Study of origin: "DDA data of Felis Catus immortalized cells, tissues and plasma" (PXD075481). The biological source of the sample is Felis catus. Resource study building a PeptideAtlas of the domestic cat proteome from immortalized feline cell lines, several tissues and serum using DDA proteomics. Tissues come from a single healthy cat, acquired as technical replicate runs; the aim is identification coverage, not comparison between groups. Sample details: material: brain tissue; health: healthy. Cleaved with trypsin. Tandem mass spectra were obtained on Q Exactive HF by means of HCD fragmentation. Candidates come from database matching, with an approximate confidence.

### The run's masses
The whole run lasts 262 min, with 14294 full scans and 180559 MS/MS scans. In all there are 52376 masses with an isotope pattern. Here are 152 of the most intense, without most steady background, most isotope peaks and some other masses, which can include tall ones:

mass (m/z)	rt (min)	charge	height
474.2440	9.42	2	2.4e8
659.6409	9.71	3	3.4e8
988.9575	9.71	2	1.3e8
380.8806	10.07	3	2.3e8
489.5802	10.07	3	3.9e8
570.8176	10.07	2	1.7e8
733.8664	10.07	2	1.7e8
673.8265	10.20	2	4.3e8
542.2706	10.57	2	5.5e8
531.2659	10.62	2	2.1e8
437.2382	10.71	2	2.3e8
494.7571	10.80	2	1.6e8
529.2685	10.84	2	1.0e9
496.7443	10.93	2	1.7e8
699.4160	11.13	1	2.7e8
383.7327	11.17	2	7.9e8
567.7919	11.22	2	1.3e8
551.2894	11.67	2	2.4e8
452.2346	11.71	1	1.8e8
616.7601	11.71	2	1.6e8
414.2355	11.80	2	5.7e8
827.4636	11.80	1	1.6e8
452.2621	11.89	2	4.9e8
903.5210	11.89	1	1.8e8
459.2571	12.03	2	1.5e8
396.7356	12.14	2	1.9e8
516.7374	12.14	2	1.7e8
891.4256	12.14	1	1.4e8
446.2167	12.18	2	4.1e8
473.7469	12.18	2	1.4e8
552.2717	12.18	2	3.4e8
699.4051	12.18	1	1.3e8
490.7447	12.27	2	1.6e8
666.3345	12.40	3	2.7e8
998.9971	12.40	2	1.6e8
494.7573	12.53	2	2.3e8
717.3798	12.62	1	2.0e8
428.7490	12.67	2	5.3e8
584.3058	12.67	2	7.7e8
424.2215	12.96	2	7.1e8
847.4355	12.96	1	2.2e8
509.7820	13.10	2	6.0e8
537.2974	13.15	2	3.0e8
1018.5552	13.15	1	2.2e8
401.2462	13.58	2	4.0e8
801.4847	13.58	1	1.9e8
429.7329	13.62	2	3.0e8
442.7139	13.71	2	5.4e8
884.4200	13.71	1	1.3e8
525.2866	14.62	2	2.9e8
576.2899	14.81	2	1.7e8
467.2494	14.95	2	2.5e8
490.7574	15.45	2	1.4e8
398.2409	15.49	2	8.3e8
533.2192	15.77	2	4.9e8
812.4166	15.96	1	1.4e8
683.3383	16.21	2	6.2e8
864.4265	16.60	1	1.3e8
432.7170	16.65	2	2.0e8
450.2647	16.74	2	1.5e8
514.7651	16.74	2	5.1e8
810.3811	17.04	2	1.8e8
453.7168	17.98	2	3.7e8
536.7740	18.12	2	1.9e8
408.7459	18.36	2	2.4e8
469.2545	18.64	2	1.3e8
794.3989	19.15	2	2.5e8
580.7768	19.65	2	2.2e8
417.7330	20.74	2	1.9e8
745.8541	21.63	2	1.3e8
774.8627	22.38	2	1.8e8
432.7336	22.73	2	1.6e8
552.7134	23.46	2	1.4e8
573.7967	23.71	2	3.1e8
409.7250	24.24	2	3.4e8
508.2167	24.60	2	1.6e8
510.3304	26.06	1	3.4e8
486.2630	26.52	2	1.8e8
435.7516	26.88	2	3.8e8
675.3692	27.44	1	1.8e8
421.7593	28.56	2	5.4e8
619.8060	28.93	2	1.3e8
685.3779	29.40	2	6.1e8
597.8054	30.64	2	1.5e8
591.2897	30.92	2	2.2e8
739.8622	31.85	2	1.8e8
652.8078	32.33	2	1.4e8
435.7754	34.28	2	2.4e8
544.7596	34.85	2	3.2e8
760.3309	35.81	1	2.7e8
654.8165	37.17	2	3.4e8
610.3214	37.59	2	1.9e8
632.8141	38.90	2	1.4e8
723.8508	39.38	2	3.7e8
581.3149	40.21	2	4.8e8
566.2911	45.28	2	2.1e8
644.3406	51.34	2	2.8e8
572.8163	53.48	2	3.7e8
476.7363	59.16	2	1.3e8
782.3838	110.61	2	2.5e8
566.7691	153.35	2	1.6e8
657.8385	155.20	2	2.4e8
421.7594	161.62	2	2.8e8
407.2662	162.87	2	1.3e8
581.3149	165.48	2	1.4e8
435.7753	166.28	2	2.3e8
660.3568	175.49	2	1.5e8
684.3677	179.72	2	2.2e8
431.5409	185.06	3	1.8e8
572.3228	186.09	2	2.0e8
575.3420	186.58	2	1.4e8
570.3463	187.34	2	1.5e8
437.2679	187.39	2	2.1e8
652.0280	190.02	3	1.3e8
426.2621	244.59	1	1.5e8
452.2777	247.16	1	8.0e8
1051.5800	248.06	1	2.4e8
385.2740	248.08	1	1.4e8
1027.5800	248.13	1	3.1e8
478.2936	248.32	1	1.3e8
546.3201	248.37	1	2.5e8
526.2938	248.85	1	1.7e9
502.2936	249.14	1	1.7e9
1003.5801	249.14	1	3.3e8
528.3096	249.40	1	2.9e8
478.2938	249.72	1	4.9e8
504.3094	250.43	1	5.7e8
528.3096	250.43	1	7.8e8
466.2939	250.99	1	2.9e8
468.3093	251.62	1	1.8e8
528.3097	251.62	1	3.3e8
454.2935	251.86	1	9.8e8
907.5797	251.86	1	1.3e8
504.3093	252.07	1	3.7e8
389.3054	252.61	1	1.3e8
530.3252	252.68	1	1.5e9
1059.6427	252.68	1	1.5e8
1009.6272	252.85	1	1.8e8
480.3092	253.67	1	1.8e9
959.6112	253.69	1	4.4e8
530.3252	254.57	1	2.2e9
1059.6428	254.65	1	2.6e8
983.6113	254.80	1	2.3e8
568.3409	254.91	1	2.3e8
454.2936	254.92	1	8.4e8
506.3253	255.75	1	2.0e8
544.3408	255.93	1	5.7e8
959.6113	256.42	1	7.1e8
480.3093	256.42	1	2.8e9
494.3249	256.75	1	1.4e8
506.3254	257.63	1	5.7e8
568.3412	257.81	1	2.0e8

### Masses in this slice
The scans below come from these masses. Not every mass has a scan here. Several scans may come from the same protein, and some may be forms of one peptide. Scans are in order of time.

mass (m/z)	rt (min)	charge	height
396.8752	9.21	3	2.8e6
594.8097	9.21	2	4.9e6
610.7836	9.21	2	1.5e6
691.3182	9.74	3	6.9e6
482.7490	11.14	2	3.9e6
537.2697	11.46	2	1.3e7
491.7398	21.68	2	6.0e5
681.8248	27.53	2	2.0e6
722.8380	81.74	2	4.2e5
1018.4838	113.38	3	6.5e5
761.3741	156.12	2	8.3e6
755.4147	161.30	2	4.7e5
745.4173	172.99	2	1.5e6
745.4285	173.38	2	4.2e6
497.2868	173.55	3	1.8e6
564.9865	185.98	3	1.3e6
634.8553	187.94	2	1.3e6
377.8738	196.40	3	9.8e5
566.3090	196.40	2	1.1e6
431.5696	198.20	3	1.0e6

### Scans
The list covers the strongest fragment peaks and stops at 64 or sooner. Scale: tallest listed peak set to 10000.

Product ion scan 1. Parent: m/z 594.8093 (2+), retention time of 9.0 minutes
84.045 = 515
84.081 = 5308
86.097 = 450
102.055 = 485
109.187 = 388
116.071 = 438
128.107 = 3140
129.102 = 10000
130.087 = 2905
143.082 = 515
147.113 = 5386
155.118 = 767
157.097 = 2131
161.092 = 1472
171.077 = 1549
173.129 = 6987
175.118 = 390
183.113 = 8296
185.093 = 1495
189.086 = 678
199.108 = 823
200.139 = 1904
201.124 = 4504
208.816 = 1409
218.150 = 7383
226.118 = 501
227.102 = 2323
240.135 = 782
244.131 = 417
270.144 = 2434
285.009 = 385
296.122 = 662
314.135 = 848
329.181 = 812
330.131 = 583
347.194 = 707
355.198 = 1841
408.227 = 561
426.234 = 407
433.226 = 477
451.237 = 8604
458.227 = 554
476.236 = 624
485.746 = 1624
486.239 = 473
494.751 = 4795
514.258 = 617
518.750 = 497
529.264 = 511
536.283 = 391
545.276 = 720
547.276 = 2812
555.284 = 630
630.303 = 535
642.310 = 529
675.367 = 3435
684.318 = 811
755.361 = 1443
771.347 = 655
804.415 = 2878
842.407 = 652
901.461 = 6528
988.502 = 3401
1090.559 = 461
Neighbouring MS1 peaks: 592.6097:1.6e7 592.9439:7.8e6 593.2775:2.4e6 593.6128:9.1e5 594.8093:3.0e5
Annotated peaks:
mz,ion
84.045,immonium E-H2O
84.081,immonium K-NH3
102.055,immonium E
129.102,y1-H2O
130.087,y1-NH3
147.113,y1
157.097,internal-SP-CO
161.092,internal-TS-CO
171.077,internal-TS-H2O
173.129,a2
183.113,b2-H2O
185.093,internal-SP
189.086,internal-TS
199.108,internal-PE-CO
200.139,y2-H2O
201.124,b2
218.150,y2
227.102,internal-PE
270.144,b3-H2O
296.122,internal-SPE-H2O
314.135,internal-SPE
329.181,y3-H2O
330.131,internal-AEE
347.194,y3
355.198,internal-PEK
426.234,internal-PEKA
451.237,y8++
458.227,y4-H2O
476.236,y4
485.746,y9-H2O++
486.239,b9++
494.751,y9++
529.264,y5-H2O
545.276,y10++
547.276,y5
675.367,y6
684.318,internal-PEKAEE
804.415,y7
901.461,y8
988.502,y9
What it could be:
1) VTSPEKAEEAK 0.99

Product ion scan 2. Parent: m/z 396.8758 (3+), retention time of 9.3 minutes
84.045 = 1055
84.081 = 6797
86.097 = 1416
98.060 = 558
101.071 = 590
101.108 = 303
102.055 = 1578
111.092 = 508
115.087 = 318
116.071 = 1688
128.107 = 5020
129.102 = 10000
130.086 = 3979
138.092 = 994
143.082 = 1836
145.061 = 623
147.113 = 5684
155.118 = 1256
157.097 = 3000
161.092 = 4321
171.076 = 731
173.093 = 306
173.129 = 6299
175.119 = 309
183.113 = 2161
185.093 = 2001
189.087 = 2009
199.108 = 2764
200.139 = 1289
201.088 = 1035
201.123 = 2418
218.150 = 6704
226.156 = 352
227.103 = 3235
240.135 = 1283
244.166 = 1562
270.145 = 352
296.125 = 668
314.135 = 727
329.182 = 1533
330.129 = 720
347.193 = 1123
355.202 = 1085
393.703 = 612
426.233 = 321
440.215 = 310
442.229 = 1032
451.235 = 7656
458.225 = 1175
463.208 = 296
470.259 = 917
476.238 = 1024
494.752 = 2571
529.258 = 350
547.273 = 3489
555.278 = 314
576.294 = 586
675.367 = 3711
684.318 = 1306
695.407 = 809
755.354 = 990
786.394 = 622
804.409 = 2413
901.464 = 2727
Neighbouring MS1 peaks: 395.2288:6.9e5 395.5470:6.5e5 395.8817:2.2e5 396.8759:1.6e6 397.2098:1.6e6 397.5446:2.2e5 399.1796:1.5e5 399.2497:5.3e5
Same neutral mass as scan 1, in a different charge state and at about the same time. The peaks in common include scan 1's y3, y4, y5, y6, y7, y8, y8++ and y9++.
Annotated peaks:
mz,ion
84.045,immonium E-H2O
84.081,immonium K-NH3
101.108,immonium K
102.055,immonium E
129.102,y1-H2O
130.086,y1-NH3
147.113,y1
157.097,internal-SP-CO
161.092,internal-TS-CO
171.076,internal-TS-H2O
173.093,internal-AE-CO
173.129,a2
183.113,b2-H2O
185.093,internal-SP
189.087,internal-TS
199.108,internal-PE-CO
200.139,y2-H2O
201.088,internal-AE
201.123,b2
218.150,y2
227.103,internal-PE
270.145,b3-H2O
296.125,internal-SPE-H2O
314.135,internal-SPE
329.182,y3-H2O
330.129,internal-AEE
347.193,y3
393.703,y7-H2O++
426.233,internal-PEKA
442.229,y8-H2O++
451.235,y8++
458.225,y4-H2O
476.238,y4
494.752,y9++
529.258,y5-H2O
547.273,y5
555.278,internal-PEKAE
675.367,y6
684.318,internal-PEKAEE
786.394,y7-H2O
804.409,y7
901.464,y8
What it could be:
1) VTSPEKAEEAK 0.99

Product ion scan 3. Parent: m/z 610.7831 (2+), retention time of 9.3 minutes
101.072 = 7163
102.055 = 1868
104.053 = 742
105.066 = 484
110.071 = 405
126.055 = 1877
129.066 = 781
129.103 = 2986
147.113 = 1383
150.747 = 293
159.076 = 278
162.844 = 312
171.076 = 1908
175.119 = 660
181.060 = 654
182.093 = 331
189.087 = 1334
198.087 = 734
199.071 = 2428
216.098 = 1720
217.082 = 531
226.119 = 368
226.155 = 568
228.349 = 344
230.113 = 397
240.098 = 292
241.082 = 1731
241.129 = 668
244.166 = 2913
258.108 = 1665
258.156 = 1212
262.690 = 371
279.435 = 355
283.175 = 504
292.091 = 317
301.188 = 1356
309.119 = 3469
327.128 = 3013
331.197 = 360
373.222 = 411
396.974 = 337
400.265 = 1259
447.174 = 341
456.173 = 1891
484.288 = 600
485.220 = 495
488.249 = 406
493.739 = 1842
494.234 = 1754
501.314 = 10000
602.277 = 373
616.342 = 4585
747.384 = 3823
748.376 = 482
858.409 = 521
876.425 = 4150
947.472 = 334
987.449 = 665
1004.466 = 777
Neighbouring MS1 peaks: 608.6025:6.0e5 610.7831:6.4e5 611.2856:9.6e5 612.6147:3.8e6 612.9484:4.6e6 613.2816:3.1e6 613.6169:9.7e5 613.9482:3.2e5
Annotated peaks:
mz,ion
101.072,immonium Q
102.055,a1
104.053,immonium M
129.103,y1-H2O
147.113,y1
189.087,a2
198.087,internal-SQ-H2O
199.071,b2-H2O
216.098,internal-SQ
217.082,b2
226.155,y2-H2O
230.113,internal-QE-CO
240.098,internal-QE-H2O
244.166,y2
258.108,internal-QE
258.156,internal-TR
327.128,b3-H2O
400.265,y3
456.173,b4-H2O
484.288,y4-NH3
493.739,y8-H2O++
494.234,y8-NH3++
501.314,y4
616.342,y5
747.384,y6
858.409,y7-H2O
876.425,y7
987.449,y8-NH3
What it could be:
1) ESQEMDTRPK 0.99

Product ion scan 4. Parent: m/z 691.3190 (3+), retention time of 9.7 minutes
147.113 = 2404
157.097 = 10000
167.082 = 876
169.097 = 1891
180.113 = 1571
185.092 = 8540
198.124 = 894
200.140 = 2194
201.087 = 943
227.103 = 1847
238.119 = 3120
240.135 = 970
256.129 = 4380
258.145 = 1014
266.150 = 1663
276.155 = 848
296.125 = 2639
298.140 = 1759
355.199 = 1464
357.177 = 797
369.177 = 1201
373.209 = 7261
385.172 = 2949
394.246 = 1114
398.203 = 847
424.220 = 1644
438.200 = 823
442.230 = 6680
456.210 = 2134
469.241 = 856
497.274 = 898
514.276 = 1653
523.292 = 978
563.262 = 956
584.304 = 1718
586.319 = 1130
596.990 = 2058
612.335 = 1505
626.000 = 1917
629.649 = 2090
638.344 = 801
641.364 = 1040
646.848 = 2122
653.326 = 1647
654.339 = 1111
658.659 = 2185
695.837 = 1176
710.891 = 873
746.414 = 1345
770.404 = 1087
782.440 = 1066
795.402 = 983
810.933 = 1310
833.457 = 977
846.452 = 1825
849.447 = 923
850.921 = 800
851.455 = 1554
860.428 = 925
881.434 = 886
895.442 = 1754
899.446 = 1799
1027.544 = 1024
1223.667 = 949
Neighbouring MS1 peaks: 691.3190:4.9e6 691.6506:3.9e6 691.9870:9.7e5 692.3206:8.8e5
Annotated peaks: nothing assigned
What it could be: none found

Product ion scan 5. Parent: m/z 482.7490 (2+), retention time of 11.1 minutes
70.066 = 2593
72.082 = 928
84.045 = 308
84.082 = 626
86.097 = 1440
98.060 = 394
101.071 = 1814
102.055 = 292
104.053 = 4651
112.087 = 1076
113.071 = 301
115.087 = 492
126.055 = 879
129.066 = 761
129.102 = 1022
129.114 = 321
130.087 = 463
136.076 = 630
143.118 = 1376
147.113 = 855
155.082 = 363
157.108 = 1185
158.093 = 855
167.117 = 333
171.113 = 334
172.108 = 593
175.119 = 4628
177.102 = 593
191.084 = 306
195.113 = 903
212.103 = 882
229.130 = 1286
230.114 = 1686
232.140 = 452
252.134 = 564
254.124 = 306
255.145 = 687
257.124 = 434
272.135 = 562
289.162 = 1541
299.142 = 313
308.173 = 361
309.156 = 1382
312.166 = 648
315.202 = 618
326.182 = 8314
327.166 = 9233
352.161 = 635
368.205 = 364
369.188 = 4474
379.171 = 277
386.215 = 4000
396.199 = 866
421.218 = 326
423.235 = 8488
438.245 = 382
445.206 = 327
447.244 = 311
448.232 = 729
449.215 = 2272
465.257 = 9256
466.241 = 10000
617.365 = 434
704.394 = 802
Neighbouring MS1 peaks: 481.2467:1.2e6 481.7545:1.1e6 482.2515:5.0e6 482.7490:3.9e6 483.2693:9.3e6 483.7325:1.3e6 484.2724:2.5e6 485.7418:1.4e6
Annotated peaks:
mz,ion
70.066,immonium P
72.082,immonium V
84.082,immonium K-NH3
129.102,y1-H2O
130.087,y1-NH3
136.076,immonium Y
143.118,a2
147.113,y1
171.113,b2
315.202,y3
What it could be:
1) AVYDSNPAK 0.40
2) GAMSTQQIK via the M+1 peak 0.05
3) something unlisted 0.55

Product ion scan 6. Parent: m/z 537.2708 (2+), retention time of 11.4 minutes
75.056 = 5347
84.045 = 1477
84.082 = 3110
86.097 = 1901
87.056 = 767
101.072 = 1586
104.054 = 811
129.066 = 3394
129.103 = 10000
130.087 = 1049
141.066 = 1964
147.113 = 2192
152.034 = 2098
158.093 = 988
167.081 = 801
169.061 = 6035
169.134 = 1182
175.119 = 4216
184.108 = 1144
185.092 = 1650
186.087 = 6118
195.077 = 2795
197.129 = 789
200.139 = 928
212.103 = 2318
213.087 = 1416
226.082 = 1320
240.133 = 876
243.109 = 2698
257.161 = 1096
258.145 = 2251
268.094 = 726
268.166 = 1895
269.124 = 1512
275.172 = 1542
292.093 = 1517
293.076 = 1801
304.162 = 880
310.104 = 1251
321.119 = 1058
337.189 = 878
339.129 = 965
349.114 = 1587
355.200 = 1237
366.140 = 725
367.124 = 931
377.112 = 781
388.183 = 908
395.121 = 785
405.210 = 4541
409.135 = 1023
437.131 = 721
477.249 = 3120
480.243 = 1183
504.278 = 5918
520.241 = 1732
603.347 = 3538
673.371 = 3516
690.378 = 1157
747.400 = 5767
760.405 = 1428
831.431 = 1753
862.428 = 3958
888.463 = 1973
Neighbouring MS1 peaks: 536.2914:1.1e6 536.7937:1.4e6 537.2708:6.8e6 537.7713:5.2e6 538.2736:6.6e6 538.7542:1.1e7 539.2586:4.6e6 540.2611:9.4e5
Annotated peaks:
mz,ion
84.045,immonium E-H2O
87.056,a1
158.093,y1-NH3
175.119,y1
184.108,a2
195.077,b2-NH3
212.103,b2
304.162,y2
310.104,b3-NH3
366.140,b4-H2O
367.124,b4-NH3
388.183,y3-NH3
405.210,y3
480.243,y9++
504.278,y4
603.347,y5
690.378,y6
747.400,y7
862.428,y8
What it could be:
1) NPDGSVVTER 0.99

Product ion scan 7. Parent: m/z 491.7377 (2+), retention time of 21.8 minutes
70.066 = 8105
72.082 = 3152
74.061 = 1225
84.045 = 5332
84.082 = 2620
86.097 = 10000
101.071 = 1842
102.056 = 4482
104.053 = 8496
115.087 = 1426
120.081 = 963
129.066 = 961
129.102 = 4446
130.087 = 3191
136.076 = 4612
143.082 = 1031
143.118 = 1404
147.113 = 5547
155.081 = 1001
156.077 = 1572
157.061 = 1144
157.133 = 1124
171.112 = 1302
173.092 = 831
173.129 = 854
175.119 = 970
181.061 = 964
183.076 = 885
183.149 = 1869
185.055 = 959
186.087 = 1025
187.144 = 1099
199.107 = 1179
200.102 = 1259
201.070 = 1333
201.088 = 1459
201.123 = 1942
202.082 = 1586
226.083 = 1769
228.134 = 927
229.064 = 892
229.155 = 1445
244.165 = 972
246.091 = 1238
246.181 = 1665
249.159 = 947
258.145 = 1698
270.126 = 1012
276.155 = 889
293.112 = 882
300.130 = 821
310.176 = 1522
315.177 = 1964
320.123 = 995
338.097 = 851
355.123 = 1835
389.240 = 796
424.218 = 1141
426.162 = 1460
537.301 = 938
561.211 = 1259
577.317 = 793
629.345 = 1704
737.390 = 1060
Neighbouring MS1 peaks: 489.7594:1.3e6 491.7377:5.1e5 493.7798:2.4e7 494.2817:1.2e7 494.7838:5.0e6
Annotated peaks:
mz,ion
84.045,immonium E-H2O
84.082,immonium K-NH3
86.097,immonium L/I
102.056,immonium E
104.053,immonium M
129.102,y1-H2O
130.087,y1-NH3
136.076,immonium Y
147.113,y1
229.064,b2-NH3
246.091,b2
310.176,y2
424.218,y3
537.301,y4
737.390,y6
What it could be:
1) MNAELNYK 0.98

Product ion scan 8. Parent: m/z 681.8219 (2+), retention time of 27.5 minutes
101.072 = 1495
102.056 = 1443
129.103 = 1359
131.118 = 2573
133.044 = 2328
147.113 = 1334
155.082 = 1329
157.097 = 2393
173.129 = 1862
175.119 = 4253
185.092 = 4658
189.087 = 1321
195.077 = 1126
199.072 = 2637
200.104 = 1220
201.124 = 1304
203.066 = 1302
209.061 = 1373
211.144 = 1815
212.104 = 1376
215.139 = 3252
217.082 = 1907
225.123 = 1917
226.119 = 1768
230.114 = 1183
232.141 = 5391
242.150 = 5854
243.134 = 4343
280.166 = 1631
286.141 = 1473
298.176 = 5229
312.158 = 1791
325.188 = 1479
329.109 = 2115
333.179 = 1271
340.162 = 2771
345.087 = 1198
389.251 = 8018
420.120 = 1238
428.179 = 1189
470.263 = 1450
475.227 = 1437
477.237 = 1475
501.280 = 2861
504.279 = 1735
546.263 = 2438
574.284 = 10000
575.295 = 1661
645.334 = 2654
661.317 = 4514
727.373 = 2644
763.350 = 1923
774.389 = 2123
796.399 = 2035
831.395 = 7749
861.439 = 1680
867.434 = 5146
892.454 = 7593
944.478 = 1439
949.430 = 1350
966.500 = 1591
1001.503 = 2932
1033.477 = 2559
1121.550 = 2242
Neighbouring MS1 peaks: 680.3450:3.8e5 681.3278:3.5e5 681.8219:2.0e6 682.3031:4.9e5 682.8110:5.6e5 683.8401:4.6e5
Annotated peaks:
mz,ion
102.056,a1
129.103,y1-H2O
147.113,y1
189.087,a2
199.072,b2-H2O
217.082,b2
280.166,internal-LSP-H2O
286.141,internal-LGD
298.176,internal-LSP
312.158,b3-H2O
333.179,y3
428.179,internal-PGSGE
477.237,y5
574.284,y6
661.317,y7
774.389,y8
861.439,y9
1033.477,y11
What it could be:
1) ESLGDSLSPGSGEK 0.99

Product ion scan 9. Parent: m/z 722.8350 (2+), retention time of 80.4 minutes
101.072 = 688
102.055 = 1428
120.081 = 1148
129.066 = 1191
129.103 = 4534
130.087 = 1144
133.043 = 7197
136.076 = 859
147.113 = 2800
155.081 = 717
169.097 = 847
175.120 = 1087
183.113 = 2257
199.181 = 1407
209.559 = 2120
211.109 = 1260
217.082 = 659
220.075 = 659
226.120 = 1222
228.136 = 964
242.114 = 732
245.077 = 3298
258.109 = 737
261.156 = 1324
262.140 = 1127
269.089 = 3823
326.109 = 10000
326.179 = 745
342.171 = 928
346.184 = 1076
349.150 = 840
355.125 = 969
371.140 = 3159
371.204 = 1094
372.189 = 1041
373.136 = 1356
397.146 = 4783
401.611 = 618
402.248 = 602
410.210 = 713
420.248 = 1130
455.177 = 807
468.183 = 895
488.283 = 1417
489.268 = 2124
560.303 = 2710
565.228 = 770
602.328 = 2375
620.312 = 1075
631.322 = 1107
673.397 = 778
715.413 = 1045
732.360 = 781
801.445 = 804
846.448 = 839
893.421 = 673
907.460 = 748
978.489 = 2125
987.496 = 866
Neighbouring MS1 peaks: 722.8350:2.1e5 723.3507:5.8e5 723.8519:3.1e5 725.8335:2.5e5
Annotated peaks:
mz,ion
101.072,immonium Q
102.055,immonium E
129.103,y1-H2O
130.087,y1-NH3
133.043,immonium C(cam)
147.113,y1
183.113,a2
211.109,b2
262.140,y2
371.140,b3
489.268,y4
560.303,y5
673.397,y6
801.445,y7
987.496,y9
What it could be:
1) [Gln->pyro-Glu]-QVC[Carbamidomethyl]SGEQLANLDK 0.99

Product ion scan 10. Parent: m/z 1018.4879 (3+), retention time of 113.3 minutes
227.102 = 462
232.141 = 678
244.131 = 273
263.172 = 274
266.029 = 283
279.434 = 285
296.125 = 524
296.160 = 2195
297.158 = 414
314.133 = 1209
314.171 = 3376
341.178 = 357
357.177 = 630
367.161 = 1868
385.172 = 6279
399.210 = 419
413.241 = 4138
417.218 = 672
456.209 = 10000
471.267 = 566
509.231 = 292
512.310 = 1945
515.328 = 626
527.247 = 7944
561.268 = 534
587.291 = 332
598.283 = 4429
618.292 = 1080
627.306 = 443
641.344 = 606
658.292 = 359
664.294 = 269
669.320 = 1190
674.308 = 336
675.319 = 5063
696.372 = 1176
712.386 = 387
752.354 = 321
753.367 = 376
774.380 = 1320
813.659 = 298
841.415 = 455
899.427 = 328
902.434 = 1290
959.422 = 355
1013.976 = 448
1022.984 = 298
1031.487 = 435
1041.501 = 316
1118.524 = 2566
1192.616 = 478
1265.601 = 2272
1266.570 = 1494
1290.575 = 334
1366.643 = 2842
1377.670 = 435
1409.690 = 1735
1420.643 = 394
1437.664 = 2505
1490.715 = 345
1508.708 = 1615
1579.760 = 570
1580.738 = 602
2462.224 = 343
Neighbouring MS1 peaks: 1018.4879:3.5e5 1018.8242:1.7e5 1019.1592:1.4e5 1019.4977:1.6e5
Annotated peaks: nothing assigned
What it could be: unidentified

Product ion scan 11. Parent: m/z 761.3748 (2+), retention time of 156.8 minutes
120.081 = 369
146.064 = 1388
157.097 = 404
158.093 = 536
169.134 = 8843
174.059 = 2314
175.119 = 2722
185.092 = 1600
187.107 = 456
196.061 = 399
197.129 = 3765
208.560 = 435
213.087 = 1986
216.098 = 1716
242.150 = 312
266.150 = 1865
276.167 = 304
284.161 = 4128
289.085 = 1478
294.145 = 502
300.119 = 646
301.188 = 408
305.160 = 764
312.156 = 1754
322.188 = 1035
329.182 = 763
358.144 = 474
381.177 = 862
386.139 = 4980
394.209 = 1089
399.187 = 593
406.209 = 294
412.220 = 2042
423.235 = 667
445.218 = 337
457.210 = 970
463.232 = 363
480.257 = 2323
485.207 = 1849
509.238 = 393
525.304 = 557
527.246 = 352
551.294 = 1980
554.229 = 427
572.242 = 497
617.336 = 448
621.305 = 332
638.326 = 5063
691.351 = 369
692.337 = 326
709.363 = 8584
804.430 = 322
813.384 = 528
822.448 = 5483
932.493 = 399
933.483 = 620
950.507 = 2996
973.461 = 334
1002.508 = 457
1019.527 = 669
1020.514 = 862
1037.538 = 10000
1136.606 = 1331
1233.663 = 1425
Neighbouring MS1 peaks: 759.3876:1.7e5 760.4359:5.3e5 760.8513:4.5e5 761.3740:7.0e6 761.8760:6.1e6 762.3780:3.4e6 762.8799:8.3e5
Annotated peaks:
mz,ion
120.081,immonium F
146.064,a1
158.093,y1-NH3
169.134,internal-PV-CO
174.059,b1
175.119,y1
185.092,internal-DP-CO
187.107,internal-VS
197.129,internal-PV
213.087,internal-DP
216.098,internal-SQ
242.150,internal-QL
266.150,internal-PVS-H2O
284.161,internal-PVS
289.085,b2
305.160,y2-NH3
312.156,internal-DPV
322.188,y2
329.182,internal-SQL
358.144,a3
386.139,b3
399.187,internal-DPVS
406.209,y3-NH3
412.220,internal-PVSQ
423.235,y3
457.210,a4
463.232,y4-NH3
480.257,y4
485.207,b4
525.304,internal-PVSQL
551.294,y5
554.229,b5-H2O
572.242,b5
617.336,y12++
621.305,y6-NH3
638.326,y6
691.351,y7-H2O
692.337,y7-NH3
709.363,y7
804.430,y8-H2O
813.384,b7
822.448,y8
932.493,y9-H2O
933.483,y9-NH3
950.507,y9
1019.527,y10-H2O
1020.514,y10-NH3
1037.538,y10
1136.606,y11
1233.663,y12
What it could be:
1) [Acetyl]-MDPVSQLASAGTFR 0.99

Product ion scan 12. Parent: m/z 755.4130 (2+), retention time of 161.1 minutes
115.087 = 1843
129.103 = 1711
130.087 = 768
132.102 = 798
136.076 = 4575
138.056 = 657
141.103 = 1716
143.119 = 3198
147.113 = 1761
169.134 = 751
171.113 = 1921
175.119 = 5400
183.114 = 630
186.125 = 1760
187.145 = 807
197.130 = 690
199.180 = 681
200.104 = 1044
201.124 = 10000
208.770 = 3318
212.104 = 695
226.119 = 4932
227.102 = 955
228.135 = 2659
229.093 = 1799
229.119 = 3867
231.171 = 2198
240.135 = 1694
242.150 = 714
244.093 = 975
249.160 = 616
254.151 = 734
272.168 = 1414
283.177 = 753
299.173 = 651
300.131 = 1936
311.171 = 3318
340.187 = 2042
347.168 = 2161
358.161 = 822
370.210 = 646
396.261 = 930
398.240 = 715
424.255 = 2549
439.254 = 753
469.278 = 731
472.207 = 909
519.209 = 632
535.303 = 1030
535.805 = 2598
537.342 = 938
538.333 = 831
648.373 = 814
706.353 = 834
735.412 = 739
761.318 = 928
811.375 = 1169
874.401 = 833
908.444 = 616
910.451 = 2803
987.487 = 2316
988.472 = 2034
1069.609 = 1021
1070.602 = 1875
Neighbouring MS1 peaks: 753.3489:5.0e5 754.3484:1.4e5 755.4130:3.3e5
Annotated peaks:
mz,ion
132.102,y1
201.124,a2
229.119,b2
231.171,y2
242.150,internal-AAV
299.173,internal-VQA
340.187,internal-PEI
358.161,b3
370.210,internal-VQAA
398.240,internal-VVQA
439.254,internal-PEIV
472.207,b4
910.451,b8
What it could be:
1) DIENPEIVVQAAVL 0.90

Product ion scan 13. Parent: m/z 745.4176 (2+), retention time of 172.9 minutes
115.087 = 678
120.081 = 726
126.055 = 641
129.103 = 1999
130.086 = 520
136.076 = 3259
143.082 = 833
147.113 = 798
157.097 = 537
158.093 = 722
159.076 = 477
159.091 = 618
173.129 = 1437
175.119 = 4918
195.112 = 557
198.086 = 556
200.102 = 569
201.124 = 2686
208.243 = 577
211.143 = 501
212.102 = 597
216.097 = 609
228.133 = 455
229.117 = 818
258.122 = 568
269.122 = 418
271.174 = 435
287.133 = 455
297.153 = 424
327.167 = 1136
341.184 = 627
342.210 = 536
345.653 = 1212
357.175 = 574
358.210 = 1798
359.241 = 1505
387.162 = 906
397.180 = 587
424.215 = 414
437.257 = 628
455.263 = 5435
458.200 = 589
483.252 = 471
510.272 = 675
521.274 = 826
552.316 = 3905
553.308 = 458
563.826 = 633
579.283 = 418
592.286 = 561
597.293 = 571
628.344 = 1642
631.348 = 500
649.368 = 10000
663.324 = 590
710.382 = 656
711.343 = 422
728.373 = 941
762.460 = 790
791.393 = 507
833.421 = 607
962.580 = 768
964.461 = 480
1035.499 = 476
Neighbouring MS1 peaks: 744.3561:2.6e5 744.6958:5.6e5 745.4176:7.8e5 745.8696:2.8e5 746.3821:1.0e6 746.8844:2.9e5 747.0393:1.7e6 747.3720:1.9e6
Annotated peaks:
mz,ion
115.087,a2
129.103,y1-H2O
130.086,y1-NH3
143.082,b2
147.113,y1
159.076,internal-GT
173.129,internal-LS-CO
195.112,internal-PP
198.086,internal-GTG-H2O
200.102,b3
201.124,internal-LS
211.143,internal-LP
212.102,internal-PGG
216.097,internal-GTG
228.133,internal-GGL
341.184,y4-NH3
358.210,y4
397.180,b6-H2O
455.263,y5
510.272,b7-H2O
552.316,y6
649.368,y7
710.382,b9-H2O
762.460,y8
What it could be:
1) AAGTGGLSLLPPPPGGK 0.99

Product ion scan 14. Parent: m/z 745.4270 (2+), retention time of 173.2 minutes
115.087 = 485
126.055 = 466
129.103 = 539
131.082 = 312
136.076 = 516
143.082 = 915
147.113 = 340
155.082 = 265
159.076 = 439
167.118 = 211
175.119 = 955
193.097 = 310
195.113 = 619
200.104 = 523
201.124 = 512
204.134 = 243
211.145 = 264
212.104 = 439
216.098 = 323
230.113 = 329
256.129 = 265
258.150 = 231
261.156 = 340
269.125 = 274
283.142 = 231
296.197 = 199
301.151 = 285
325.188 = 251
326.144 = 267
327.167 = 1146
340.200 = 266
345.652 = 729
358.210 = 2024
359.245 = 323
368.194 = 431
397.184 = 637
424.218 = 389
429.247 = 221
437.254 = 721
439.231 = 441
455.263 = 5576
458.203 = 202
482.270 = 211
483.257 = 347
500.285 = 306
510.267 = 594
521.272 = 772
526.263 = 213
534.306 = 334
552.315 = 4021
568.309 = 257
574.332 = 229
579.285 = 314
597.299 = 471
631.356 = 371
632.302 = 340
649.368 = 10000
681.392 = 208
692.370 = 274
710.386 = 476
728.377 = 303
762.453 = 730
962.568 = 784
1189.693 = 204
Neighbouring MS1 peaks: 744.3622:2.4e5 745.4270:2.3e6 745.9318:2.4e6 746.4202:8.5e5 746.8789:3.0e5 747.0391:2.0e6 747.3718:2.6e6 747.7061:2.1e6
Same precursor as scan 13 and at about the same time. Shared peaks include scan 13's b2, b3, y1, y4, y5, y6, y7 and y8.
Annotated peaks:
mz,ion
115.087,a2
129.103,y1-H2O
131.082,internal-GT-CO
143.082,b2
147.113,y1
155.082,internal-PG
159.076,internal-GT
167.118,internal-PP-CO
195.113,internal-PP
200.104,b3
201.124,internal-LS
204.134,y2
211.145,internal-LP
212.104,internal-PGG
216.098,internal-GTG
230.113,internal-AGT
261.156,y3
283.142,b4-H2O
301.151,b4
340.200,y4-H2O
358.210,y4
397.184,b6-H2O
455.263,y5
510.267,b7-H2O
552.315,y6
597.299,b8-H2O
649.368,y7
710.386,b9-H2O
762.453,y8
962.568,y10
1189.693,y13
What it could be:
1) AAGTGGLSLLPPPPGGK 0.99

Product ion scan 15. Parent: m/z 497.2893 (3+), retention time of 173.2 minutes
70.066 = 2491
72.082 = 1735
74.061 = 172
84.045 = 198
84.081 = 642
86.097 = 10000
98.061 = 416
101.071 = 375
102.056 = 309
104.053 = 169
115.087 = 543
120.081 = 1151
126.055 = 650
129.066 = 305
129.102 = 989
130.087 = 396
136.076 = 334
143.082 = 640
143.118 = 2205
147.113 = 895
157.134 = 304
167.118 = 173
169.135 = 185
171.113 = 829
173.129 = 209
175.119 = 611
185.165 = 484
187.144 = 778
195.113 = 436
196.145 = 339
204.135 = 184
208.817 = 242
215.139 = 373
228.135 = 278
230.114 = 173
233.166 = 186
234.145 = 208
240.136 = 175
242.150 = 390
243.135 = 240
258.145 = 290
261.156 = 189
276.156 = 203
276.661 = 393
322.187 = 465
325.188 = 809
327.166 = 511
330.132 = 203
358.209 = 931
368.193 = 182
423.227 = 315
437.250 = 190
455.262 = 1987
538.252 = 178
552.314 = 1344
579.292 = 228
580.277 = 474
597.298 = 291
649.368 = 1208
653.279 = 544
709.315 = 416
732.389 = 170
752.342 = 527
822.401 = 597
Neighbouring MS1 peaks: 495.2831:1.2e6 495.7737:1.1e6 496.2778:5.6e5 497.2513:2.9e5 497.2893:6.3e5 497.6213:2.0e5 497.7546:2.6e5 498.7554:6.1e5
The same neutral mass as scan 14, in a different charge state and at about the same time. Recurring here: scan 14's b2, y1, y2, y3, y4, y5, y6 and y7.
Annotated peaks:
mz,ion
70.066,immonium P
74.061,y1++
84.081,immonium K-NH3
86.097,immonium L/I
101.071,internal-AG-CO
115.087,a2
129.066,internal-AG
129.102,y1-H2O
130.087,y1-NH3
143.082,b2
143.118,internal-GL-CO
147.113,y1
167.118,internal-PP-CO
171.113,internal-GL
195.113,internal-PP
204.135,y2
228.135,y5++
230.114,internal-AGT
240.136,internal-GLS-H2O
258.145,internal-GLS
261.156,y3
276.661,y6++
325.188,y7++
358.209,y4
455.262,y5
552.314,y6
597.298,b8-H2O
649.368,y7
What it could be:
1) AAGTGGLSLLPPPPGGK 0.99

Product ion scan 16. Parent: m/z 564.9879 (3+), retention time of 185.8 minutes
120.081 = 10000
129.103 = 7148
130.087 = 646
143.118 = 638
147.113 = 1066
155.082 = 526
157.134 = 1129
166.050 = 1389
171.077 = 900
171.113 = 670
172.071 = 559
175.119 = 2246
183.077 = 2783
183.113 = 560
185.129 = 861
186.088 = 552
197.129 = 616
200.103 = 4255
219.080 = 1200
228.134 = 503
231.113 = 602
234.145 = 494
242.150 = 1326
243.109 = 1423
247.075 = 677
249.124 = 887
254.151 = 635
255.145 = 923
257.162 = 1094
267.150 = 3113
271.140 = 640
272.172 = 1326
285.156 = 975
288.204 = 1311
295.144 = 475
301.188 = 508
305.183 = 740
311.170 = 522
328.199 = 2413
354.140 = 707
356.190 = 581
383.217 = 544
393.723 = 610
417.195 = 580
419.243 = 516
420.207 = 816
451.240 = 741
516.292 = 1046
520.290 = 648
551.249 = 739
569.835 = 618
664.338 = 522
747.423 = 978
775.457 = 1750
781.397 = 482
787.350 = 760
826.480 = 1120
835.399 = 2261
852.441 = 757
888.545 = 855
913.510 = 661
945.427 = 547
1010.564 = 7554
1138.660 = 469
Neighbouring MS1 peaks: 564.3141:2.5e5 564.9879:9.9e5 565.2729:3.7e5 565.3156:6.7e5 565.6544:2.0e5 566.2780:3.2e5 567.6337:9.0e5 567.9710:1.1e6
Annotated peaks:
mz,ion
172.071,internal-GGG
175.119,y1
183.077,b2-NH3
186.088,internal-AGG
200.103,b2
228.134,internal-GGL
243.109,internal-AGGG
271.140,b3
285.156,internal-GGGL
288.204,y2
569.835,y10++
747.423,y15++
826.480,y7
913.510,y8
1010.564,y9
1138.660,y10
What it could be:
1) AQAGGGLKPSPAQLELR 0.99

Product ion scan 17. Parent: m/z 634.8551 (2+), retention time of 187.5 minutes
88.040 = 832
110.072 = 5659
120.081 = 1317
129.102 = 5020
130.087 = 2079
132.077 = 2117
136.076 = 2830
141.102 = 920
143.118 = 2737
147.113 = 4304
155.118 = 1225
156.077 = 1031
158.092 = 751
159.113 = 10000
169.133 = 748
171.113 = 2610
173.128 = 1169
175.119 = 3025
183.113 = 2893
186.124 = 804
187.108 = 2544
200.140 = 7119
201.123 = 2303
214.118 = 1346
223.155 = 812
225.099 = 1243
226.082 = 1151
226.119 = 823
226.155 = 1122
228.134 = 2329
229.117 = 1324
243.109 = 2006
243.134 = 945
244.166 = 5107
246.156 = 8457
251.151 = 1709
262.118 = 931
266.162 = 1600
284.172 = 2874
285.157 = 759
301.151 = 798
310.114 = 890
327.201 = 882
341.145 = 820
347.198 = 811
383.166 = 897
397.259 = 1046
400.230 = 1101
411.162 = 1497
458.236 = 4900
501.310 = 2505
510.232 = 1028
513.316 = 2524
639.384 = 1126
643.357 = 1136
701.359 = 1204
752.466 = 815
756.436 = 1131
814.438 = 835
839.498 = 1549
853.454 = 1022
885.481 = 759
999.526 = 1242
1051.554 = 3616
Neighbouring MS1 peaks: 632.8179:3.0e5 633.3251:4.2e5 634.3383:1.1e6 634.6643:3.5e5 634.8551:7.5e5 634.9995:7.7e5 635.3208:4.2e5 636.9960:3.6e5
Annotated peaks:
mz,ion
88.040,immonium D
143.118,a2
158.092,y1-NH3
171.113,b2
175.119,y1
246.156,y2
458.236,y4
701.359,y6
814.438,y7
885.481,y8
999.526,y9
What it could be:
1) GIVNAIKDPDAR 0.98
Probably mixed in: SVNQSLLELHK (2+, m/z 634.35): y1 147.113, b2 187.108, y2 284.172, b3 301.151, y3 397.259, y5 639.384, y6 752.466, y7 839.498

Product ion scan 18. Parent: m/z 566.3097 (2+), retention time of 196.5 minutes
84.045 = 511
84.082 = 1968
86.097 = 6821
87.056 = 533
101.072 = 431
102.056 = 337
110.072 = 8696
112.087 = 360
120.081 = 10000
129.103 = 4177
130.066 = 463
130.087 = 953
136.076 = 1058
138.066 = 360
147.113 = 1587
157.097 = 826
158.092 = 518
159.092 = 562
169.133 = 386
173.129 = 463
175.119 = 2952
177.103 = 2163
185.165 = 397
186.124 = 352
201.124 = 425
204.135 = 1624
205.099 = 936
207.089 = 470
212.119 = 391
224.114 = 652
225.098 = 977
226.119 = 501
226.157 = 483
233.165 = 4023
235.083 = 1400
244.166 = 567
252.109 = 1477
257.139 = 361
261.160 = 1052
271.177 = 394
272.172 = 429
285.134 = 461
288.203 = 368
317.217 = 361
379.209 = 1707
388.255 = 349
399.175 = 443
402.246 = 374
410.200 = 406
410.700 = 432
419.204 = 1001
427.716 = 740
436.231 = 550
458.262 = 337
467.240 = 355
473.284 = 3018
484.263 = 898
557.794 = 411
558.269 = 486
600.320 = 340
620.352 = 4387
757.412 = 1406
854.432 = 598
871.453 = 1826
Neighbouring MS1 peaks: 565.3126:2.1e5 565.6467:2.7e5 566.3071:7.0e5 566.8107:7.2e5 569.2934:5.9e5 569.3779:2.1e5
Annotated peaks:
mz,ion
86.097,immonium L/I
87.056,immonium N
110.072,immonium H
112.087,immonium R-NH3
120.081,immonium F
158.092,y1-NH3
175.119,y1
224.114,internal-NH-CO
233.165,a2
252.109,internal-NH
257.139,internal-HF-CO
261.160,b2
271.177,y2-NH3
285.134,internal-HF
288.203,y2
379.209,y6++
399.175,internal-NHF
402.246,y3
427.716,y7-NH3++
436.231,y7++
473.284,y4
484.263,y8-NH3++
557.794,parent-NH3++
620.352,y5
757.412,y6
854.432,y7-NH3
871.453,y7
What it could be:
1) FLNHFANIR 0.99

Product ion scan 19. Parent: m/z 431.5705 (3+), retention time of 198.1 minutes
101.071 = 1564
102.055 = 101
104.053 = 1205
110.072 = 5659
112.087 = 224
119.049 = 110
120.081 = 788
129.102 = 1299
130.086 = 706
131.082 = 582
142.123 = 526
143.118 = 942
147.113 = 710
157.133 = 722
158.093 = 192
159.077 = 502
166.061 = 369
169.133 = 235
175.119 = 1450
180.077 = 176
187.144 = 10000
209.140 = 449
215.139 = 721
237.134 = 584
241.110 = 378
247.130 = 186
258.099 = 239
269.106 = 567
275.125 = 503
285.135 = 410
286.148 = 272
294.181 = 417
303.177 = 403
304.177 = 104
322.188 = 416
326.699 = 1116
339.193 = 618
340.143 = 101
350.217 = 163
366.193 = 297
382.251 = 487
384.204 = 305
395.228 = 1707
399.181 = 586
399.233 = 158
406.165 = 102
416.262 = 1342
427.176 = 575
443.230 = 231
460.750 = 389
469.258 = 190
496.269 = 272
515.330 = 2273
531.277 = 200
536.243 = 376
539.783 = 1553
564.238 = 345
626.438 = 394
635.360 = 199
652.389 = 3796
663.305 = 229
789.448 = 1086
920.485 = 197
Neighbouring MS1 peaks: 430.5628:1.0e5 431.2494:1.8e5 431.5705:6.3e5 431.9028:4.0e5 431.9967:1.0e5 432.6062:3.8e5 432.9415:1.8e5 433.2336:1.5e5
Annotated peaks:
mz,ion
101.071,immonium Q
104.053,immonium M
110.072,immonium H
112.087,immonium R-NH3
131.082,internal-SA-CO
158.093,y1-NH3
159.077,internal-SA
175.119,y1
187.144,a2
209.140,internal-HV-CO
215.139,b2
237.134,internal-HV
241.110,internal-MH-CO
247.130,internal-HH-CO
269.106,internal-MH
275.125,internal-HH
286.148,y2-NH3
303.177,y2
326.699,y5++
340.143,internal-AMH
350.217,internal-HVL
395.228,y6++
399.233,y3-NH3
406.165,internal-MHH
416.262,y3
427.176,internal-SAMH
460.750,y7++
496.269,y8++
515.330,y4
539.783,y9++
635.360,y5-NH3
652.389,y5
789.448,y6
920.485,y7
What it could be:
1) TLSAMHHVLQR 0.99

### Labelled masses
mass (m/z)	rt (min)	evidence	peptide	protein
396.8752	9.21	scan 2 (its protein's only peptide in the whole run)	VTSPEKAEEAK	cAMP-regulated phosphoprotein 19 (A0ABI8A3R9) (rests on one peptide)
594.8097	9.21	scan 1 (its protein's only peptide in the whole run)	VTSPEKAEEAK	cAMP-regulated phosphoprotein 19 (A0ABI8A3R9) (rests on one peptide)
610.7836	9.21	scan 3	ESQEMDTRPK	NECAP1
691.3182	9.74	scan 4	unknown	-
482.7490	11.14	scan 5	AVYDSNPAK (only a guess)	GLTP, if the peptide is right
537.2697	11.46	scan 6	NPDGSVVTER	PDXK
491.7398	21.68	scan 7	MNAELNYK	GLTP
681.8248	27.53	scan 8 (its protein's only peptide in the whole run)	ESLGDSLSPGSGEK	MAP9 (rests on one peptide)
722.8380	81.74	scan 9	[Gln->pyro-Glu]-QVC[Carbamidomethyl]SGEQLANLDK	EXOC5
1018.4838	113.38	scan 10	unknown	-
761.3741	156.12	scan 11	[Acetyl]-MDPVSQLASAGTFR	SYNPR
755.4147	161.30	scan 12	DIENPEIVVQAAVL	PDXK
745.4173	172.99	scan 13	AAGTGGLSLLPPPPGGK	NECAP1
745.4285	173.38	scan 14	AAGTGGLSLLPPPPGGK	NECAP1
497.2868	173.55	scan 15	AAGTGGLSLLPPPPGGK	NECAP1
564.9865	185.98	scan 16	AQAGGGLKPSPAQLELR	PDXK
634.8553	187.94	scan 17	GIVNAIKDPDAR	NDUFA9
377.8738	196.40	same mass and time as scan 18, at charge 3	FLNHFANIR	NDUFA9
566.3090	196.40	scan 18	FLNHFANIR	NDUFA9
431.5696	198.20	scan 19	TLSAMHHVLQR	PDXK

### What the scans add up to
- Scans 3, 13, 14 and 15: 2 peptides of Adaptin ear-binding coat-associated protein 1 (NECAP1, A0ABI7Y0W4). These scans cover residues 139-148 and 178-194 of its 293 residues.
- Scans 6, 12, 16 and 19: 4 peptides of Pyridoxal kinase (PDXK, A0ABI7XNQ4). These scans cover residues 209-218, 259-269, 276-292 and 299-312 of its 312 residues.
- Scans 17 and 18: 2 peptides of NADH dehydrogenase [ubiquinone] 1 alpha subcomplex subunit 9, mitochondrial (NDUFA9, A0ABI7ZGA4). These scans cover residues 219-227 and 254-265 of its 383 residues.